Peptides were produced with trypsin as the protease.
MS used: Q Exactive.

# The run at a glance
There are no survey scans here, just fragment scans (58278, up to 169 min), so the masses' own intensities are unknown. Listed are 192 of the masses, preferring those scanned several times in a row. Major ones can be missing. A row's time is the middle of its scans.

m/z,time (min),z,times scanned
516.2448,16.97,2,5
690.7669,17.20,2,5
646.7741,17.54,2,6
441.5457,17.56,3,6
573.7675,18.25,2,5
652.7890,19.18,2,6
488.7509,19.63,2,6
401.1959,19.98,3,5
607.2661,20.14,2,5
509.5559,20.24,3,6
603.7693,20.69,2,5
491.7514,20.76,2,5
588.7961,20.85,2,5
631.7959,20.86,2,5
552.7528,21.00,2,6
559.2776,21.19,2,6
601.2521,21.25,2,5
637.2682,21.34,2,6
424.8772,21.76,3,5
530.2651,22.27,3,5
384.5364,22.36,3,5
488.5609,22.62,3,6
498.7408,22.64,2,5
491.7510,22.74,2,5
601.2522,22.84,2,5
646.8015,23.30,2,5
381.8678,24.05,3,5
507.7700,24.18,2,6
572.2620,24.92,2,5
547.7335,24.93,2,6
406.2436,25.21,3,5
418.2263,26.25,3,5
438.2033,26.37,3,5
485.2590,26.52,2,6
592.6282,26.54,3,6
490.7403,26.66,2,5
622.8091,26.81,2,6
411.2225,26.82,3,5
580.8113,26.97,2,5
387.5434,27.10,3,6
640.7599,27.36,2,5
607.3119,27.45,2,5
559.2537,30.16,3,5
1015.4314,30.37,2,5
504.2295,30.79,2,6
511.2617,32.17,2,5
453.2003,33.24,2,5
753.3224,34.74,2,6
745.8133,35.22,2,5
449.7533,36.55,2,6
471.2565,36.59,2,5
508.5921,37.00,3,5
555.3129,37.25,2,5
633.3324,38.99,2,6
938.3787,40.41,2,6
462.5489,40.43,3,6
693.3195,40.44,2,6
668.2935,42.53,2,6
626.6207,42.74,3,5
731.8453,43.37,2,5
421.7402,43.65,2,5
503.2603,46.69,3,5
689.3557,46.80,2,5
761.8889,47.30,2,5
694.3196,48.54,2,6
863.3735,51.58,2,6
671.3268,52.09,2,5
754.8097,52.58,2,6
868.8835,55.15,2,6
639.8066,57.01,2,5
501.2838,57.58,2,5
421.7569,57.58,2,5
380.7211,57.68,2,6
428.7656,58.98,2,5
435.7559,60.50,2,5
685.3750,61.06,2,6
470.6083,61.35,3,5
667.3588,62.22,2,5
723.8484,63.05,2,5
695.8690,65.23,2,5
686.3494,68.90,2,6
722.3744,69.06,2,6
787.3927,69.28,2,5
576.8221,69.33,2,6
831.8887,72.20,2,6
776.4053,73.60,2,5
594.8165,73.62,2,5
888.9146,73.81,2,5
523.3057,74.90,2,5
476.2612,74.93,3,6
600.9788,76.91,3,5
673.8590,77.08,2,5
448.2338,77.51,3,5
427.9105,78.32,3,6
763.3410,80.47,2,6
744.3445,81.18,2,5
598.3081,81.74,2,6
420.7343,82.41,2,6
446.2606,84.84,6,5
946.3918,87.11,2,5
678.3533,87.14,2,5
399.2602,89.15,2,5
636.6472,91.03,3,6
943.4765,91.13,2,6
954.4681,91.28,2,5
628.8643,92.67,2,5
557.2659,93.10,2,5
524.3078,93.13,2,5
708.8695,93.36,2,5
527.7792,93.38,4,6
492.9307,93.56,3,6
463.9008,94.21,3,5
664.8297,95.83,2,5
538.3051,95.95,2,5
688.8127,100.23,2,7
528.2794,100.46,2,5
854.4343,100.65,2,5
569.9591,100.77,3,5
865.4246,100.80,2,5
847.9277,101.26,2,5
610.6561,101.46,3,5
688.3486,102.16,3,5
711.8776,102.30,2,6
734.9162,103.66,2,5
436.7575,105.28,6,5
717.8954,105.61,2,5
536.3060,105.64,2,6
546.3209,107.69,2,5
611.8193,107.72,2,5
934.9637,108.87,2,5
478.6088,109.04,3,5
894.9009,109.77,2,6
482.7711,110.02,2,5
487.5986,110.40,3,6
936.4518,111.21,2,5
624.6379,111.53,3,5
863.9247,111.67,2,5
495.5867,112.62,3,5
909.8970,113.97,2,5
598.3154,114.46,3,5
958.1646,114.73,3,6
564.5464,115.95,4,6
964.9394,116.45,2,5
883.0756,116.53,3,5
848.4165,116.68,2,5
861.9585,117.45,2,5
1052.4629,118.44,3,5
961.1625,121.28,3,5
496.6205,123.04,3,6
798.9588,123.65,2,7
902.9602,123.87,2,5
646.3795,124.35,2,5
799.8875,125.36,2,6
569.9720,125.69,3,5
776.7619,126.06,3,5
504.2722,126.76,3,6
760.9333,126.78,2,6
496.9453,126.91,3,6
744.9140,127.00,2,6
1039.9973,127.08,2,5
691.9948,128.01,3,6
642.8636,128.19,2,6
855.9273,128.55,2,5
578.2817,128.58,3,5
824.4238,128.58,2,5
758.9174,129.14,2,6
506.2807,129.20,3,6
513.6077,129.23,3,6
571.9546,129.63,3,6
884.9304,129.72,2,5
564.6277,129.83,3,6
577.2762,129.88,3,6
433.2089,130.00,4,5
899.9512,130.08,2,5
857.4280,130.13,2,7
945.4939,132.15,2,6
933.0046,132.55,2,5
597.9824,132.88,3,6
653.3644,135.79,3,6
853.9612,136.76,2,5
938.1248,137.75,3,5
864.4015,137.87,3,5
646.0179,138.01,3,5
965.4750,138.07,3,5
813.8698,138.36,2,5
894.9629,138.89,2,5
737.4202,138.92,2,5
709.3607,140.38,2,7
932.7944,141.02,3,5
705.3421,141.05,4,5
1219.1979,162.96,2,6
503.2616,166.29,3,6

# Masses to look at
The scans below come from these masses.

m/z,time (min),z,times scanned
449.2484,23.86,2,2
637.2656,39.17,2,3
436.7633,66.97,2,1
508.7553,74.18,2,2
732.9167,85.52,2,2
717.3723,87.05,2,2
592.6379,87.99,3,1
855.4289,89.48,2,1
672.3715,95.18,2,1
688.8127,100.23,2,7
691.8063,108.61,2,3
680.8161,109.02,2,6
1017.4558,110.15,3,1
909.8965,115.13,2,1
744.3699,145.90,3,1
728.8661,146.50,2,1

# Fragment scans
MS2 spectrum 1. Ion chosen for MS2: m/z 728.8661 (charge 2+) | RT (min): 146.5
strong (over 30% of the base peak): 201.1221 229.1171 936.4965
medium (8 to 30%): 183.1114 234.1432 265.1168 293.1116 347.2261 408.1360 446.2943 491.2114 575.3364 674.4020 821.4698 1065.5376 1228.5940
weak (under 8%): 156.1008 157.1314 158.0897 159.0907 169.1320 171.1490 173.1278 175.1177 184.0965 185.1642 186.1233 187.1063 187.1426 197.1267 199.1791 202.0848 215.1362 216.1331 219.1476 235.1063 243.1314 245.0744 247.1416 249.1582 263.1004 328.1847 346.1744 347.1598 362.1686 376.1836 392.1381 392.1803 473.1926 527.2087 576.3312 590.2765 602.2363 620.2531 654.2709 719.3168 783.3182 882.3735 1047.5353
Interpreted peaks:
y2 +SK: 234.1432
y3 +L: 347.2261
y4 +V: 446.2943
y5 +E: 575.3364
y6 +V: 674.4020
y7 +F: 821.4698
y8 +D: 936.4965
y9 +E: 1065.5376
y10 +Y: 1228.5940
b2 +DL: 229.1171
b3 +Y: 392.1803
b6 +EDF: 783.3182
b7 +V: 882.3735
y2-H2O: 216.1331
y9-H2O: 1047.5353
a2: 201.1221
internal FV-CO: 219.1476
internal DF-CO: 235.1063
internal ED: 245.0744
internal FV: 247.1416
internal DF: 263.1004
internal YE-CO: 265.1168
internal YE: 293.1116
internal VEV: 328.1847
internal DFV: 362.1686
internal FVE: 376.1836
internal YED: 408.1360
internal EDFV: 491.2114
Proposed peptide: DLYEDFVEVLSK
Certainty: 0.99
Other contenders: none close

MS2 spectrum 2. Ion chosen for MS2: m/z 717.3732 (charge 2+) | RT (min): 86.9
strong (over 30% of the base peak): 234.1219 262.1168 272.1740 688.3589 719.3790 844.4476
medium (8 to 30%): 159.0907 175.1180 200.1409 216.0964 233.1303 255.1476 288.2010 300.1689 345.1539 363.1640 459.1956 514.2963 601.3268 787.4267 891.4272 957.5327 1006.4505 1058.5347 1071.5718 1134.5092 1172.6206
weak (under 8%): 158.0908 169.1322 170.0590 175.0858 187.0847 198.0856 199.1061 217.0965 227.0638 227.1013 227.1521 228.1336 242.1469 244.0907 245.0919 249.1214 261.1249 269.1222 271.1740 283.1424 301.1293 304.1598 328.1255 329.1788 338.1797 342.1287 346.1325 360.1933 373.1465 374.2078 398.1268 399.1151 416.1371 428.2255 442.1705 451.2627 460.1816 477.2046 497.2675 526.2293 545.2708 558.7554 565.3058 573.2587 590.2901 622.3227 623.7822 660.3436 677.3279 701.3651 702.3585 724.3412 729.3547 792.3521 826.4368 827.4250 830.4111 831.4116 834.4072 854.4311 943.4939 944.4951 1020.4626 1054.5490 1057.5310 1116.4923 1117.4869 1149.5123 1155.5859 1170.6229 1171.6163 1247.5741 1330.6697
Interpreted peaks:
y1 +R: 175.1180
y2 +L: 288.2010
y4 +PE: 514.2963
y5 +S: 601.3268
y6 +S: 688.3589
y7 +V: 787.4267
y8 +G: 844.4476
y9 +I: 957.5327
y10 +N: 1071.5718
y11 +T: 1172.6206
y12^2+ +F: 660.3436
b2 +NF: 262.1168
b3 +T: 363.1640
b4 +N: 477.2046
b5 +I: 590.2901
y1-NH3: 158.0908
y2-NH3: 271.1740
y4-NH3: 497.2675
y8-H2O: 826.4368
y8-NH3: 827.4250
y10-NH3: 1054.5490
y11-NH3: 1155.5859
b2-NH3: 245.0919
b3-H2O: 345.1539
b4-H2O: 459.1956
b4-NH3: 460.1816
b5-NH3: 573.2587
b7-NH3: 729.3547
a2: 234.1219
internal TN-H2O: 198.0856
internal PE-CO: 199.1061
internal TN: 216.0964
internal PE: 227.1013
internal NI: 228.1336
internal FT: 249.1214
internal TNI: 329.1788
Proposed peptide: NFTNIGVSSPELR
Certainty: 0.99
Other contenders: none close

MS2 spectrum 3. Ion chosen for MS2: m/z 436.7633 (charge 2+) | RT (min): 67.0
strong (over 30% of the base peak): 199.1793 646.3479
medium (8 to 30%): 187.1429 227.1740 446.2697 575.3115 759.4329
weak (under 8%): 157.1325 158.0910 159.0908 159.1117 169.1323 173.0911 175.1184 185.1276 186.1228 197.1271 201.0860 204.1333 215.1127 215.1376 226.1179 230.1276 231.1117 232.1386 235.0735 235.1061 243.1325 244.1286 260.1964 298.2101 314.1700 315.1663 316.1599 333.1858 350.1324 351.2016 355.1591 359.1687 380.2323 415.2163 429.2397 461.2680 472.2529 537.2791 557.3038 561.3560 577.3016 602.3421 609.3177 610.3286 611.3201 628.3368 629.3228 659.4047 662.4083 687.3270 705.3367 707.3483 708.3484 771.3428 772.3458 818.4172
Interpreted peaks:
y1 +R: 175.1184
y2 +G: 232.1386
y3 +T: 333.1858
y4 +L: 446.2697
y5 +E: 575.3115
y6 +A: 646.3479
y7 +L: 759.4329
b2 +IL: 227.1740
b3 +A: 298.2101
y1-NH3: 158.0910
y2-NH3: 215.1127
y3-NH3: 316.1599
y4-NH3: 429.2397
y5-H2O: 557.3038
y6-H2O: 628.3368
y6-NH3: 629.3228
y6-NH3^2+: 315.1663
a2: 199.1793
internal LA-CO: 157.1325
internal AE-CO: 173.0911
internal LA: 185.1276
internal LT-CO: 187.1429
internal LT-H2O: 197.1271
internal AE: 201.0860
internal LT: 215.1376
internal EL: 243.1325
internal LAE: 314.1700
internal AELT: 415.2163
Proposed peptide: ILAELTGR
Certainty: 0.99
Other contenders: none close

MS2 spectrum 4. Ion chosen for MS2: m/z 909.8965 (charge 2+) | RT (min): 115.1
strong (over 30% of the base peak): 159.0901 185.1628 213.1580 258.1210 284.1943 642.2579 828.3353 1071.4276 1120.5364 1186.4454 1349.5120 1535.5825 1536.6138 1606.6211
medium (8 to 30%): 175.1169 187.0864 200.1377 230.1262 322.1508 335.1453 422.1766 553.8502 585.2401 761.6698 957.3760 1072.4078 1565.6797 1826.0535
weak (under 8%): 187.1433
Interpreted peaks:
y1 +R: 175.1169
y2 +C(+57.02): 335.1453
y3 +S: 422.1766
y4 +Y: 585.2401
y5 +G: 642.2579
y6 +W: 828.3353
y7 +E: 957.3760
y8 +N: 1071.4276
y9 +D: 1186.4454
y10 +Y: 1349.5120
y11 +W: 1535.5825
y12 +A: 1606.6211
b2 +LV: 213.1580
b3 +A: 284.1943
a2: 185.1628
internal AW-CO: 230.1262
internal AW: 258.1210
imm(W): 159.0901
Proposed peptide: LVAWYDNEWGYSC(+57.02)R
Certainty: 0.99
Other contenders: none close

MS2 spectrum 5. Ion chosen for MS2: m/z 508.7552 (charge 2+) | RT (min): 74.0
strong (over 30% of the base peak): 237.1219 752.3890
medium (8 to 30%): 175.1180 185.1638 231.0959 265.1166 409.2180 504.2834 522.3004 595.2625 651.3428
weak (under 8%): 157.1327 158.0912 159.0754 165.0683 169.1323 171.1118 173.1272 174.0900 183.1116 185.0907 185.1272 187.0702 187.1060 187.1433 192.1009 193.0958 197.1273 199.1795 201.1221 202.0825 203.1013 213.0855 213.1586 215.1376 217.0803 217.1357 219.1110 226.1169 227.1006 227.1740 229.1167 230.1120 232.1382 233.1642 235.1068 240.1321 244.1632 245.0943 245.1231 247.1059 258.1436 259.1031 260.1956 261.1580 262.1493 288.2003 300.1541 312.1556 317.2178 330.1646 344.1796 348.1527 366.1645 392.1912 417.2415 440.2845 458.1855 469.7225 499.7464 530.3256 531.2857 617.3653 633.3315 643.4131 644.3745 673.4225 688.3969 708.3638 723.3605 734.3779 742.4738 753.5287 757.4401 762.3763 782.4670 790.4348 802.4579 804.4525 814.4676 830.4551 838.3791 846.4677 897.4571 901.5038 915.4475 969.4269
Interpreted peaks:
y1 +R: 175.1180
y2 +S: 262.1493
y3 +F: 409.2180
y4 +I: 522.3004
y5 +E: 651.3428
y6 +T: 752.3890
y7 +Y: 915.4475
b2 +TY: 265.1166
b3 +T: 366.1645
y1-NH3: 158.0912
y2-NH3: 245.1231
y3-NH3: 392.1912
y5-H2O: 633.3315
y6-H2O: 734.3779
b2-H2O: 247.1059
b3-H2O: 348.1527
a2: 237.1219
parent-H2O^2+: 499.7464
internal TE-CO: 203.1013
internal TE-H2O: 213.0855
internal TE: 231.0959
internal IF-CO: 233.1642
internal FS: 235.1068
internal IF: 261.1580
internal TEI: 344.1796
Proposed peptide: TYTEIFSR
Certainty: 0.99
Other contenders: none close

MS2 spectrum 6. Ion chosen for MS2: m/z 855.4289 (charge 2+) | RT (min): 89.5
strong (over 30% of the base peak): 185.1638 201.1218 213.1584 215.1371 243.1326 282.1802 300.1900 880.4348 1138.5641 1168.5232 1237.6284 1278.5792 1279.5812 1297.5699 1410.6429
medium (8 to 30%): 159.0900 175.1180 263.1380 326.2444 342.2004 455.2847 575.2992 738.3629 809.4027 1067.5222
Interpreted peaks:
y5: 575.2992
y6 +Y: 738.3629
y7 +A: 809.4027
y8 +A: 880.4348
y10 +C(+57.02)Q: 1168.5232
y11 +E: 1297.5699
y12 +I: 1410.6429
b2 +LS: 201.1218
b3 +V: 300.1900
b3-H2O: 282.1802
internal VI-CO: 185.1638
internal VI: 213.1584
internal IE-CO: 215.1371
internal IE: 243.1326
internal VIE: 342.2004
Proposed peptide: LSVIEC(+57.02)QAAYEEAVK
Certainty: 0.99
Other contenders: none close

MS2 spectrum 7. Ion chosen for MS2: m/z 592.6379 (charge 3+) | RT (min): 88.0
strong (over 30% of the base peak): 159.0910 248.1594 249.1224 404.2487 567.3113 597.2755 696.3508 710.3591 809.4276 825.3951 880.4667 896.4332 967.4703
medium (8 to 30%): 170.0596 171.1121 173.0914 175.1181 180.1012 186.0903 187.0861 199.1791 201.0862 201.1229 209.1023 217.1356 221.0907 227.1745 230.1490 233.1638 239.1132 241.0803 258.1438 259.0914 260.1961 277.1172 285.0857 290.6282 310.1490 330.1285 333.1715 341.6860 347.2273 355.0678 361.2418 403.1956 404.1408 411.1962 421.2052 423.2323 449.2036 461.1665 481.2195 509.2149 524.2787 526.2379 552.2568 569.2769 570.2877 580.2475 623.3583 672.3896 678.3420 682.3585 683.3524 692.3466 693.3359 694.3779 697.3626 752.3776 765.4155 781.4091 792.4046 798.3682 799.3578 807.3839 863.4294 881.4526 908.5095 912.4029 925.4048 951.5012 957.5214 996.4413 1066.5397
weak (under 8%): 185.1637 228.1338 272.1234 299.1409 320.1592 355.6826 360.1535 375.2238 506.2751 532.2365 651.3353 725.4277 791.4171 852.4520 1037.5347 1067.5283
Interpreted peaks:
y2 +TK: 248.1594
y3 +V: 347.2273
y4 +G: 404.2487
y5 +Y: 567.3113
y6 +E: 696.3508
y7 +E: 825.3951
y8 +A: 896.4332
y9 +A: 967.4703
y10 +V: 1066.5397
b4: 526.2379
b5 +A: 597.2755
b5^2+: 299.1409
b6 +L: 710.3591
b6^2+: 355.6826
b7 +V: 809.4276
b8 +A: 880.4667
b9 +A: 951.5012
y2-H2O: 230.1490
y6-H2O: 678.3420
y7-H2O: 807.3839
b6-H2O: 692.3466
b7-H2O: 791.4171
a5: 569.2769
internal VA: 171.1121
internal AE-CO: 173.0914
internal AE: 201.0862
internal VT: 201.1229
internal HA: 209.1023
internal YG: 221.0907
internal TH: 239.1132
internal EE-H2O: 241.0803
internal GVT: 258.1438
internal EE: 259.0914
internal AAE: 272.1234
internal THA: 310.1490
internal YGV: 320.1592
internal AEE: 330.1285
internal TTHA: 411.1962
internal YGVT: 421.2052
internal THAL: 423.2323
internal EYGV: 449.2036
imm(W): 159.0910
Proposed peptide: WTTHALVAAEEYGVTK
Certainty: 0.99
Other contenders: none close

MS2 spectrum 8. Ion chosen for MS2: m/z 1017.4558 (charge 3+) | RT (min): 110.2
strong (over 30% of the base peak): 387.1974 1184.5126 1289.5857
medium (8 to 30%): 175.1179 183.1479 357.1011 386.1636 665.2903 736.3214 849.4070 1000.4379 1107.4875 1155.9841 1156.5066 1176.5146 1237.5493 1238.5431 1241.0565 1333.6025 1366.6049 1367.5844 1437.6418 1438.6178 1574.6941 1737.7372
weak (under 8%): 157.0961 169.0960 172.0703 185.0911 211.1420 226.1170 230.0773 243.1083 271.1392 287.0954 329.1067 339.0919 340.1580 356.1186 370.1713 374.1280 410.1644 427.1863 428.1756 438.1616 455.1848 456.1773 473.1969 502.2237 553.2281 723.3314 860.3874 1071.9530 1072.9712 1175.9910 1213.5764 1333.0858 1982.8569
Interpreted peaks:
y1 +R: 175.1179
y3 +PD: 387.1974
y4 +D: 502.2237
y5 +Y: 665.2903
y6 +A: 736.3214
y7 +L: 849.4070
y10 +MEQ: 1237.5493
y11 +E: 1366.6049
y12 +A: 1437.6418
y13 +H: 1574.6941
y14 +Y: 1737.7372
y17^2+ +NQY: 1071.9530
y18^2+ +A: 1107.4875
y20^2+ +GP: 1184.5126
y21^2+ +I: 1241.0565
y22^2+ +P: 1289.5857
y23^2+ +S: 1333.0858
b2 +VG: 157.0961
b3 +N: 271.1392
b4 +D: 386.1636
b5 +S: 473.1969
b26^2+: 1438.6178
y3-NH3: 370.1713
y14-H2O^2+: 860.3874
y20-NH3^2+: 1175.9910
b5-H2O: 455.1848
b5-NH3: 456.1773
b6-NH3: 553.2281
b8-NH3: 723.3314
internal PA: 169.0960
internal GN: 172.0703
internal PI-CO: 183.1479
internal SP: 185.0911
internal PI: 211.1420
internal GPA: 226.1170
internal ND: 230.0773
internal NQ: 243.1083
internal GND: 287.0954
internal GPAN: 340.1580
internal GNDS: 374.1280
y10 isotope: 1238.5431
Proposed peptide: VGNDSPIGPANQYYHAEMEQLAYDPDR
Certainty: 0.99
Other contenders: none close

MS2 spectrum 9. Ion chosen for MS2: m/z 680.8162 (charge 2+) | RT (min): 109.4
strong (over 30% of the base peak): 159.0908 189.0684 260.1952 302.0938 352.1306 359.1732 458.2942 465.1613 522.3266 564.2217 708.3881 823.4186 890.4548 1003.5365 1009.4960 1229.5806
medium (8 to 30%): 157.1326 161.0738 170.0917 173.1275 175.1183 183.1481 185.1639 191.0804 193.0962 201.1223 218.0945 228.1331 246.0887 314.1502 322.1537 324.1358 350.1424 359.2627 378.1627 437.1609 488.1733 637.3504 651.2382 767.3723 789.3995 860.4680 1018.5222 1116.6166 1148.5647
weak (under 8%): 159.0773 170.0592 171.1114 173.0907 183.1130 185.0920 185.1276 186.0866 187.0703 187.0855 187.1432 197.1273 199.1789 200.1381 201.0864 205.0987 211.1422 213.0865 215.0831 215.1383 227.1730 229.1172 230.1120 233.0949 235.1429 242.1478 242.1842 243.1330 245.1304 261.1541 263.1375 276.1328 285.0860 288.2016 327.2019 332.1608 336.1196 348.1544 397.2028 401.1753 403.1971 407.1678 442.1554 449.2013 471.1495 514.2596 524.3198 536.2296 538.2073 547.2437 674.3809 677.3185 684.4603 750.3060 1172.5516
Interpreted peaks:
y2 +IK: 260.1952
y3 +V: 359.2627
y4 +Y: 522.3266
y5 +D: 637.3504
y6 +A: 708.3881
y7 +D: 823.4186
y8 +W: 1009.4960
y9 +Y: 1172.5516
y10 +G: 1229.5806
b2 +MG: 189.0684
b3 +Y: 352.1306
b4 +W: 538.2073
y2-H2O: 242.1842
a2: 161.0738
a3: 324.1358
internal DA-CO: 159.0773
internal DA: 187.0703
internal YV-CO: 235.1429
internal YV: 263.1375
internal DAD: 302.0938
internal DYV: 378.1627
internal GYW: 407.1678
internal ADYV: 449.2013
internal DADY: 465.1613
internal WDAD: 488.1733
imm(W): 159.0908
Proposed peptide: MGYWDADYVIK
Certainty: 0.99
Other contenders: none close

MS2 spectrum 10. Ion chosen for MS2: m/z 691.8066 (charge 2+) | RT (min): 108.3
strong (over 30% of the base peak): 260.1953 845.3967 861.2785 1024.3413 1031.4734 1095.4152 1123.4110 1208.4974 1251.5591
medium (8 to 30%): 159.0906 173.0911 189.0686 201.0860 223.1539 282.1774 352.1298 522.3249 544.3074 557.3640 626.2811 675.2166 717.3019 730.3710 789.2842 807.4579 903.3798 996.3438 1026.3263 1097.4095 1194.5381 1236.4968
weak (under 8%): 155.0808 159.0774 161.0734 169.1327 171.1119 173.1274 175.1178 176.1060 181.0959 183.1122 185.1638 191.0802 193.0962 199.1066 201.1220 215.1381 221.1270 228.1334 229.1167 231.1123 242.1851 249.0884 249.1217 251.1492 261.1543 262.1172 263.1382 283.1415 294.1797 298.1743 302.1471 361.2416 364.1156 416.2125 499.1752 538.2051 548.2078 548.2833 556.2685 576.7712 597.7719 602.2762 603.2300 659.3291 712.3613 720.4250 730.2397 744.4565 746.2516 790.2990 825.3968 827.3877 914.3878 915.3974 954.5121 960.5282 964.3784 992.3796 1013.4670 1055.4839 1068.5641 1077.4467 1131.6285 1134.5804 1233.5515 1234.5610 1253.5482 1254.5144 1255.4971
Compared with scan 9, this peptide measures about 21.98 Da heavier. The peaks in common include scan 9's b2, b3, b4, y2 and y4. Shifted by that mass: scan 9's y7 to 845.3967, y8 to 1031.4734, y9 to 1194.5381, y10 to 1251.5591.
Interpreted peaks:
y2 +IK: 260.1953
y4 +YV: 522.3249
y7 +D(+21.98)AD: 845.3967
y8 +W: 1031.4734
y9 +Y: 1194.5381
y9^2+: 597.7719
y10 +G: 1251.5591
y10^2+: 626.2811
b2 +MG: 189.0686
b3 +Y: 352.1298
b4 +W: 538.2051
b5 +D(+21.98): 675.2166
b6 +A: 746.2516
b7 +D: 861.2785
b8 +Y: 1024.3413
b9 +V: 1123.4110
b10 +I: 1236.4968
y2-H2O: 242.1851
y7-H2O: 827.3877
y8-H2O: 1013.4670
y10-H2O: 1233.5515
a2: 161.0734
a8: 996.3438
a9: 1095.4152
a10: 1208.4974
internal YV: 263.1382
imm(W): 159.0906
y10-H2O isotope: 1234.5610
Proposed peptide: MGYWDADYVIK plus a sodium ion in place of a proton (+21.982 Da), site not determined
Certainty: 0.90
Other contenders: none close

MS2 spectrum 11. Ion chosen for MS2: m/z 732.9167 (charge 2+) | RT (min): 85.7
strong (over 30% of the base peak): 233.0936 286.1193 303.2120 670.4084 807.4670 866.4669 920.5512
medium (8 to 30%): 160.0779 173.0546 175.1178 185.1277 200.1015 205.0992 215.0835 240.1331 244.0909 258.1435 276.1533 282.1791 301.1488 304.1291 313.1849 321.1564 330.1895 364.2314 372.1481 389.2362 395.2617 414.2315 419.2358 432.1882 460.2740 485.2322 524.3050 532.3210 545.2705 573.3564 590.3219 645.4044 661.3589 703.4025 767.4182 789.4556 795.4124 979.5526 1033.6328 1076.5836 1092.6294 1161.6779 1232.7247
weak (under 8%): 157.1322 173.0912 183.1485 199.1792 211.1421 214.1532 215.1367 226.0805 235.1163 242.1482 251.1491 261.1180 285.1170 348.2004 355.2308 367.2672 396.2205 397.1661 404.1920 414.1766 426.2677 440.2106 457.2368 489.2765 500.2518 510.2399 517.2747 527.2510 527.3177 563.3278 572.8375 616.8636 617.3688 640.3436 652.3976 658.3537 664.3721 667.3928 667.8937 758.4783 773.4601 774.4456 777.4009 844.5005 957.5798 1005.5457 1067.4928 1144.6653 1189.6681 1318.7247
Interpreted peaks:
y2 +EK: 276.1533
y3 +I: 389.2362
y4 +A: 460.2740
y5 +I: 573.3564
y6 +P: 670.4084
y7 +H: 807.4670
y8 +I: 920.5512
y9 +L: 1033.6328
y11 +AQ: 1232.7247
y11^2+: 616.8636
y12^2+ +T: 667.3928
b2 +MT: 233.0936
b3 +A: 304.1291
b4 +Q: 432.1882
b5 +L: 545.2705
b6 +I: 658.3537
b7 +H: 795.4124
b9 +PI: 1005.5457
b10 +A: 1076.5836
b11 +I: 1189.6681
y2-H2O: 258.1435
y6-H2O: 652.3976
y7-H2O: 789.4556
y10-NH3: 1144.6653
y10-NH3^2+: 572.8375
b2-H2O: 215.0835
b3-H2O: 286.1193
b4-H2O: 414.1766
b6-H2O: 640.3436
b7-H2O: 777.4009
a2: 205.0992
a4: 404.1920
a5: 517.2747
a7: 767.4182
a11: 1161.6779
internal IA-CO: 157.1322
internal TA: 173.0912
internal PI-CO: 183.1485
internal IA: 185.1277
internal AQ: 200.1015
internal PI: 211.1421
internal QL-CO: 214.1532
internal HP: 235.1163
internal QL: 242.1482
internal IH: 251.1491
internal PIA: 282.1791
internal TAQ: 301.1488
internal AQL: 313.1849
internal IHP: 348.2004
internal QLI: 355.2308
internal LIH: 364.2314
internal PIAI: 395.2617
internal TAQL: 414.2315
internal HPIA: 419.2358
internal AQLI: 426.2677
internal PIAIE: 524.3050
y11^2+ isotope: 617.3688
y12^2+ isotope: 667.8937
Proposed peptide: MTAQLIHPIAIEK
Certainty: 0.99
Other contenders: none close

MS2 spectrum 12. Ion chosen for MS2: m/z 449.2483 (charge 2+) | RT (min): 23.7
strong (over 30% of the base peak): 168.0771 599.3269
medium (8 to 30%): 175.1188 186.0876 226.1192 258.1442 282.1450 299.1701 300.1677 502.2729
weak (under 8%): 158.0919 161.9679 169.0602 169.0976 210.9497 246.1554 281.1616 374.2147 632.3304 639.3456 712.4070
Interpreted peaks:
y1 +R: 175.1188
y2 +A: 246.1554
y3 +Q: 374.2147
y4 +Q: 502.2729
y5 +P: 599.3269
y5^2+: 300.1677
y6 +L: 712.4070
b2 +QG: 186.0876
b3 +L: 299.1701
b2-H2O: 168.0771
b2-NH3: 169.0602
b3-H2O: 281.1616
b3-NH3: 282.1450
a2: 158.0919
internal PQ: 226.1192
Proposed peptide: QGLPQQAR
Certainty: 0.99
Other contenders: none close

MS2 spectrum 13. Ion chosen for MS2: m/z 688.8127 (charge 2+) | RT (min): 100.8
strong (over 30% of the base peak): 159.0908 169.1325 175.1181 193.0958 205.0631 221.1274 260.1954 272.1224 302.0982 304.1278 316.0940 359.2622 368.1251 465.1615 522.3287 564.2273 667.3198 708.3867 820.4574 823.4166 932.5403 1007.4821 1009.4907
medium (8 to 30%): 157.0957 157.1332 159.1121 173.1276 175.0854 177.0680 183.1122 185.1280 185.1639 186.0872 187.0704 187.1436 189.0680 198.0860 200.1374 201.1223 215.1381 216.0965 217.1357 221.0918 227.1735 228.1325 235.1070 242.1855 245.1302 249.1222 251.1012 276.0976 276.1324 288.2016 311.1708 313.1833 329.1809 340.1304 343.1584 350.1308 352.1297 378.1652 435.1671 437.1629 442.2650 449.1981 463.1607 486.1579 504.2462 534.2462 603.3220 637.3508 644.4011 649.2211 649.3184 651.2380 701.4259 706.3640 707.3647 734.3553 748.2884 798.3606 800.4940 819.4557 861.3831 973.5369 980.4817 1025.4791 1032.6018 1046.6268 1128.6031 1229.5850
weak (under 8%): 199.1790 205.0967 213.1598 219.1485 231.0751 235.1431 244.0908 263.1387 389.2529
Compared with scan 9, the neutral mass is about 15.99 Da heavier. The peaks in common include scan 9's y2, y3, y4, y5, y6, y7, y8 and y10. Shifted by that mass: that scan's b2 to 205.0631, b3 to 368.1251.
Interpreted peaks:
y2 +IK: 260.1954
y3 +V: 359.2622
y4 +Y: 522.3287
y5 +D: 637.3508
y6 +A: 708.3867
y7 +D: 823.4166
y8 +W: 1009.4907
y10 +GY: 1229.5850
b2 +M(+15.99)G: 205.0631
b3 +Y: 368.1251
y2-H2O: 242.1855
b3-CH4SO: 304.1278
a2: 177.0680
a3: 340.1304
internal DAD: 302.0982
internal ADY: 350.1308
internal DYV: 378.1652
internal ADYV: 449.1981
internal DADY: 465.1615
imm(W): 159.0908
Proposed peptide: M(+15.99)GYWDADYVIK
Certainty: 0.99
Other contenders: none close

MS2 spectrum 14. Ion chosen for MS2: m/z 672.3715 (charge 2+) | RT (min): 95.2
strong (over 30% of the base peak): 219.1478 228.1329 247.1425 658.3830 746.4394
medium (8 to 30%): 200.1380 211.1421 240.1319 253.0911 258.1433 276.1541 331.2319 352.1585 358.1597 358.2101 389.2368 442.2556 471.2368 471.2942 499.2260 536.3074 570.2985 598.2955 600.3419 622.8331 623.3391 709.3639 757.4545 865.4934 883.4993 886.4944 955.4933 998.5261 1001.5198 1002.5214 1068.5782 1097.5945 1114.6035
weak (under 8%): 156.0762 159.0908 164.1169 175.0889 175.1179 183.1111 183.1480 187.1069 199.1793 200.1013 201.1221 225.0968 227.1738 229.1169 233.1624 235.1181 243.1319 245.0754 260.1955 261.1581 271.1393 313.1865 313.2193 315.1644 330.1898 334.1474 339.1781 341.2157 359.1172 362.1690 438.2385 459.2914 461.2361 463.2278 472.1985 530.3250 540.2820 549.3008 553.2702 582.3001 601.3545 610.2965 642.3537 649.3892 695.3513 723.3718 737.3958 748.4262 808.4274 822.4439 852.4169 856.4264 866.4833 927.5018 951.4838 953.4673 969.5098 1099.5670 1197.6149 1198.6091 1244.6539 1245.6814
Interpreted peaks:
y2 +EK: 276.1541
y3 +L: 389.2368
y4 +F: 536.3074
y5 +L: 649.3892
y6 +P: 746.4394
y7 +H: 883.4993
y7^2+: 442.2556
y8 +D: 998.5261
y9 +V: 1097.5945
y9^2+: 549.3008
y10 +F: 1244.6539
y10^2+: 622.8331
b2 +VF: 247.1425
b4 +VD: 461.2361
b5 +H: 598.2955
b6 +P: 695.3513
b7 +L: 808.4274
b8 +F: 955.4933
b9 +L: 1068.5782
b10 +E: 1197.6149
y2-H2O: 258.1433
y7-H2O: 865.4934
a2: 219.1478
a5: 570.2985
a8: 927.5018
internal PL-CO: 183.1480
internal PL: 211.1421
internal DH-CO: 225.0968
internal LF-CO: 233.1624
internal HP: 235.1181
internal LE: 243.1319
internal DH: 253.0911
internal LF: 261.1581
internal VDH: 352.1585
internal PLF: 358.2101
internal FVD: 362.1690
internal DHPL: 463.2278
internal PLFL: 471.2942
internal FVDH: 499.2260
y10^2+ isotope: 623.3391
Proposed peptide: VFVDHPLFLEK
Certainty: 0.99
Other contenders: none close

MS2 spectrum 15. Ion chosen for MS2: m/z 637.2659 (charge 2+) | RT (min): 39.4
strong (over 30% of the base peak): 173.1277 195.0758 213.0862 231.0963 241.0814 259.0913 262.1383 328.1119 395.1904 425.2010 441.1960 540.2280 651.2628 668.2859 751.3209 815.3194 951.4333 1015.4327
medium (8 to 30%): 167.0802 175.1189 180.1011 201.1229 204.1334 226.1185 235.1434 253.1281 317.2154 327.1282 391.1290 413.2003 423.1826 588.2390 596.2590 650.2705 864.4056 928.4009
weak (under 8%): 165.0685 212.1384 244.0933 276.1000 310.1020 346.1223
Interpreted peaks:
y2 +DK: 262.1383
y3 +Y: 425.2010
y4 +D: 540.2280
y5 +Q: 668.2859
y6 +M(+15.99): 815.3194
y7 +L: 928.4009
y8 +S: 1015.4327
b2 +EE: 259.0913
b3 +S: 346.1223
y5-H2O: 650.2705
y5-NH3: 651.2628
y6-CH4SO: 751.3209
y7-CH4SO: 864.4056
y8-CH4SO: 951.4333
b2-H2O: 241.0814
b3-H2O: 328.1119
b4-H2O: 441.1960
a2: 231.0963
internal SL-CO: 173.1277
internal SL: 201.1229
internal QD: 244.0933
internal M(+15.99)Q: 276.1000
internal M(+15.99)QD: 391.1290
Proposed peptide: EESLM(+15.99)QDYDK
Certainty: 0.99
Other contenders: none close

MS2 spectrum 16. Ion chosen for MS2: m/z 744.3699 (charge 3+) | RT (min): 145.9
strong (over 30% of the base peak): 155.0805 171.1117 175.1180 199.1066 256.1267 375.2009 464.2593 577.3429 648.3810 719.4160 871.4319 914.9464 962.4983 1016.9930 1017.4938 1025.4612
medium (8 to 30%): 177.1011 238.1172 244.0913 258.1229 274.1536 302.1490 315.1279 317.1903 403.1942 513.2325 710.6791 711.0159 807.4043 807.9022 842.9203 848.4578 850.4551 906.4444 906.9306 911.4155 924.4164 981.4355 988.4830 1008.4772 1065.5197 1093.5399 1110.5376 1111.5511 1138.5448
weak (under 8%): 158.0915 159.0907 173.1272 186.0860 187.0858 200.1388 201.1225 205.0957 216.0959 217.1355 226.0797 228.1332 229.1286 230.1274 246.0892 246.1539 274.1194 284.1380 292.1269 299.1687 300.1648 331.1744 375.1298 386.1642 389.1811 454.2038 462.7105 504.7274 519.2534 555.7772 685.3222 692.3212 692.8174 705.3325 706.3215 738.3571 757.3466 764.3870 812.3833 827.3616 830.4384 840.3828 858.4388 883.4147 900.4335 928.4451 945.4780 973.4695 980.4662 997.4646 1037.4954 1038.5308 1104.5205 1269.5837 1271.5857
Interpreted peaks: nothing assigned
Proposed peptide: unassigned

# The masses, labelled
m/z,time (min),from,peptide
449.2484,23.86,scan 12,QGLPQQAR
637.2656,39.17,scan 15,EESLM(+15.99)QDYDK
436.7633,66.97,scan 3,ILAELTGR
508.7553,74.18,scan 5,TYTEIFSR
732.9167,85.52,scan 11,MTAQLIHPIAIEK
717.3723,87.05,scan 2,NFTNIGVSSPELR
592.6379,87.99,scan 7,WTTHALVAAEEYGVTK
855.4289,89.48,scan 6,LSVIEC(+57.02)QAAYEEAVK
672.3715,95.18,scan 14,VFVDHPLFLEK
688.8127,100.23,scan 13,M(+15.99)GYWDADYVIK
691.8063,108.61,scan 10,MGYWDADYVIK with a sodium ion in place of a proton (+21.982 Da); the site is not settled
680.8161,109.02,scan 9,MGYWDADYVIK
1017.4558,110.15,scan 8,VGNDSPIGPANQYYHAEMEQLAYDPDR
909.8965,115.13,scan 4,LVAWYDNEWGYSC(+57.02)R
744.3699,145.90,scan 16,no label
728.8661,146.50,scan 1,DLYEDFVEVLSK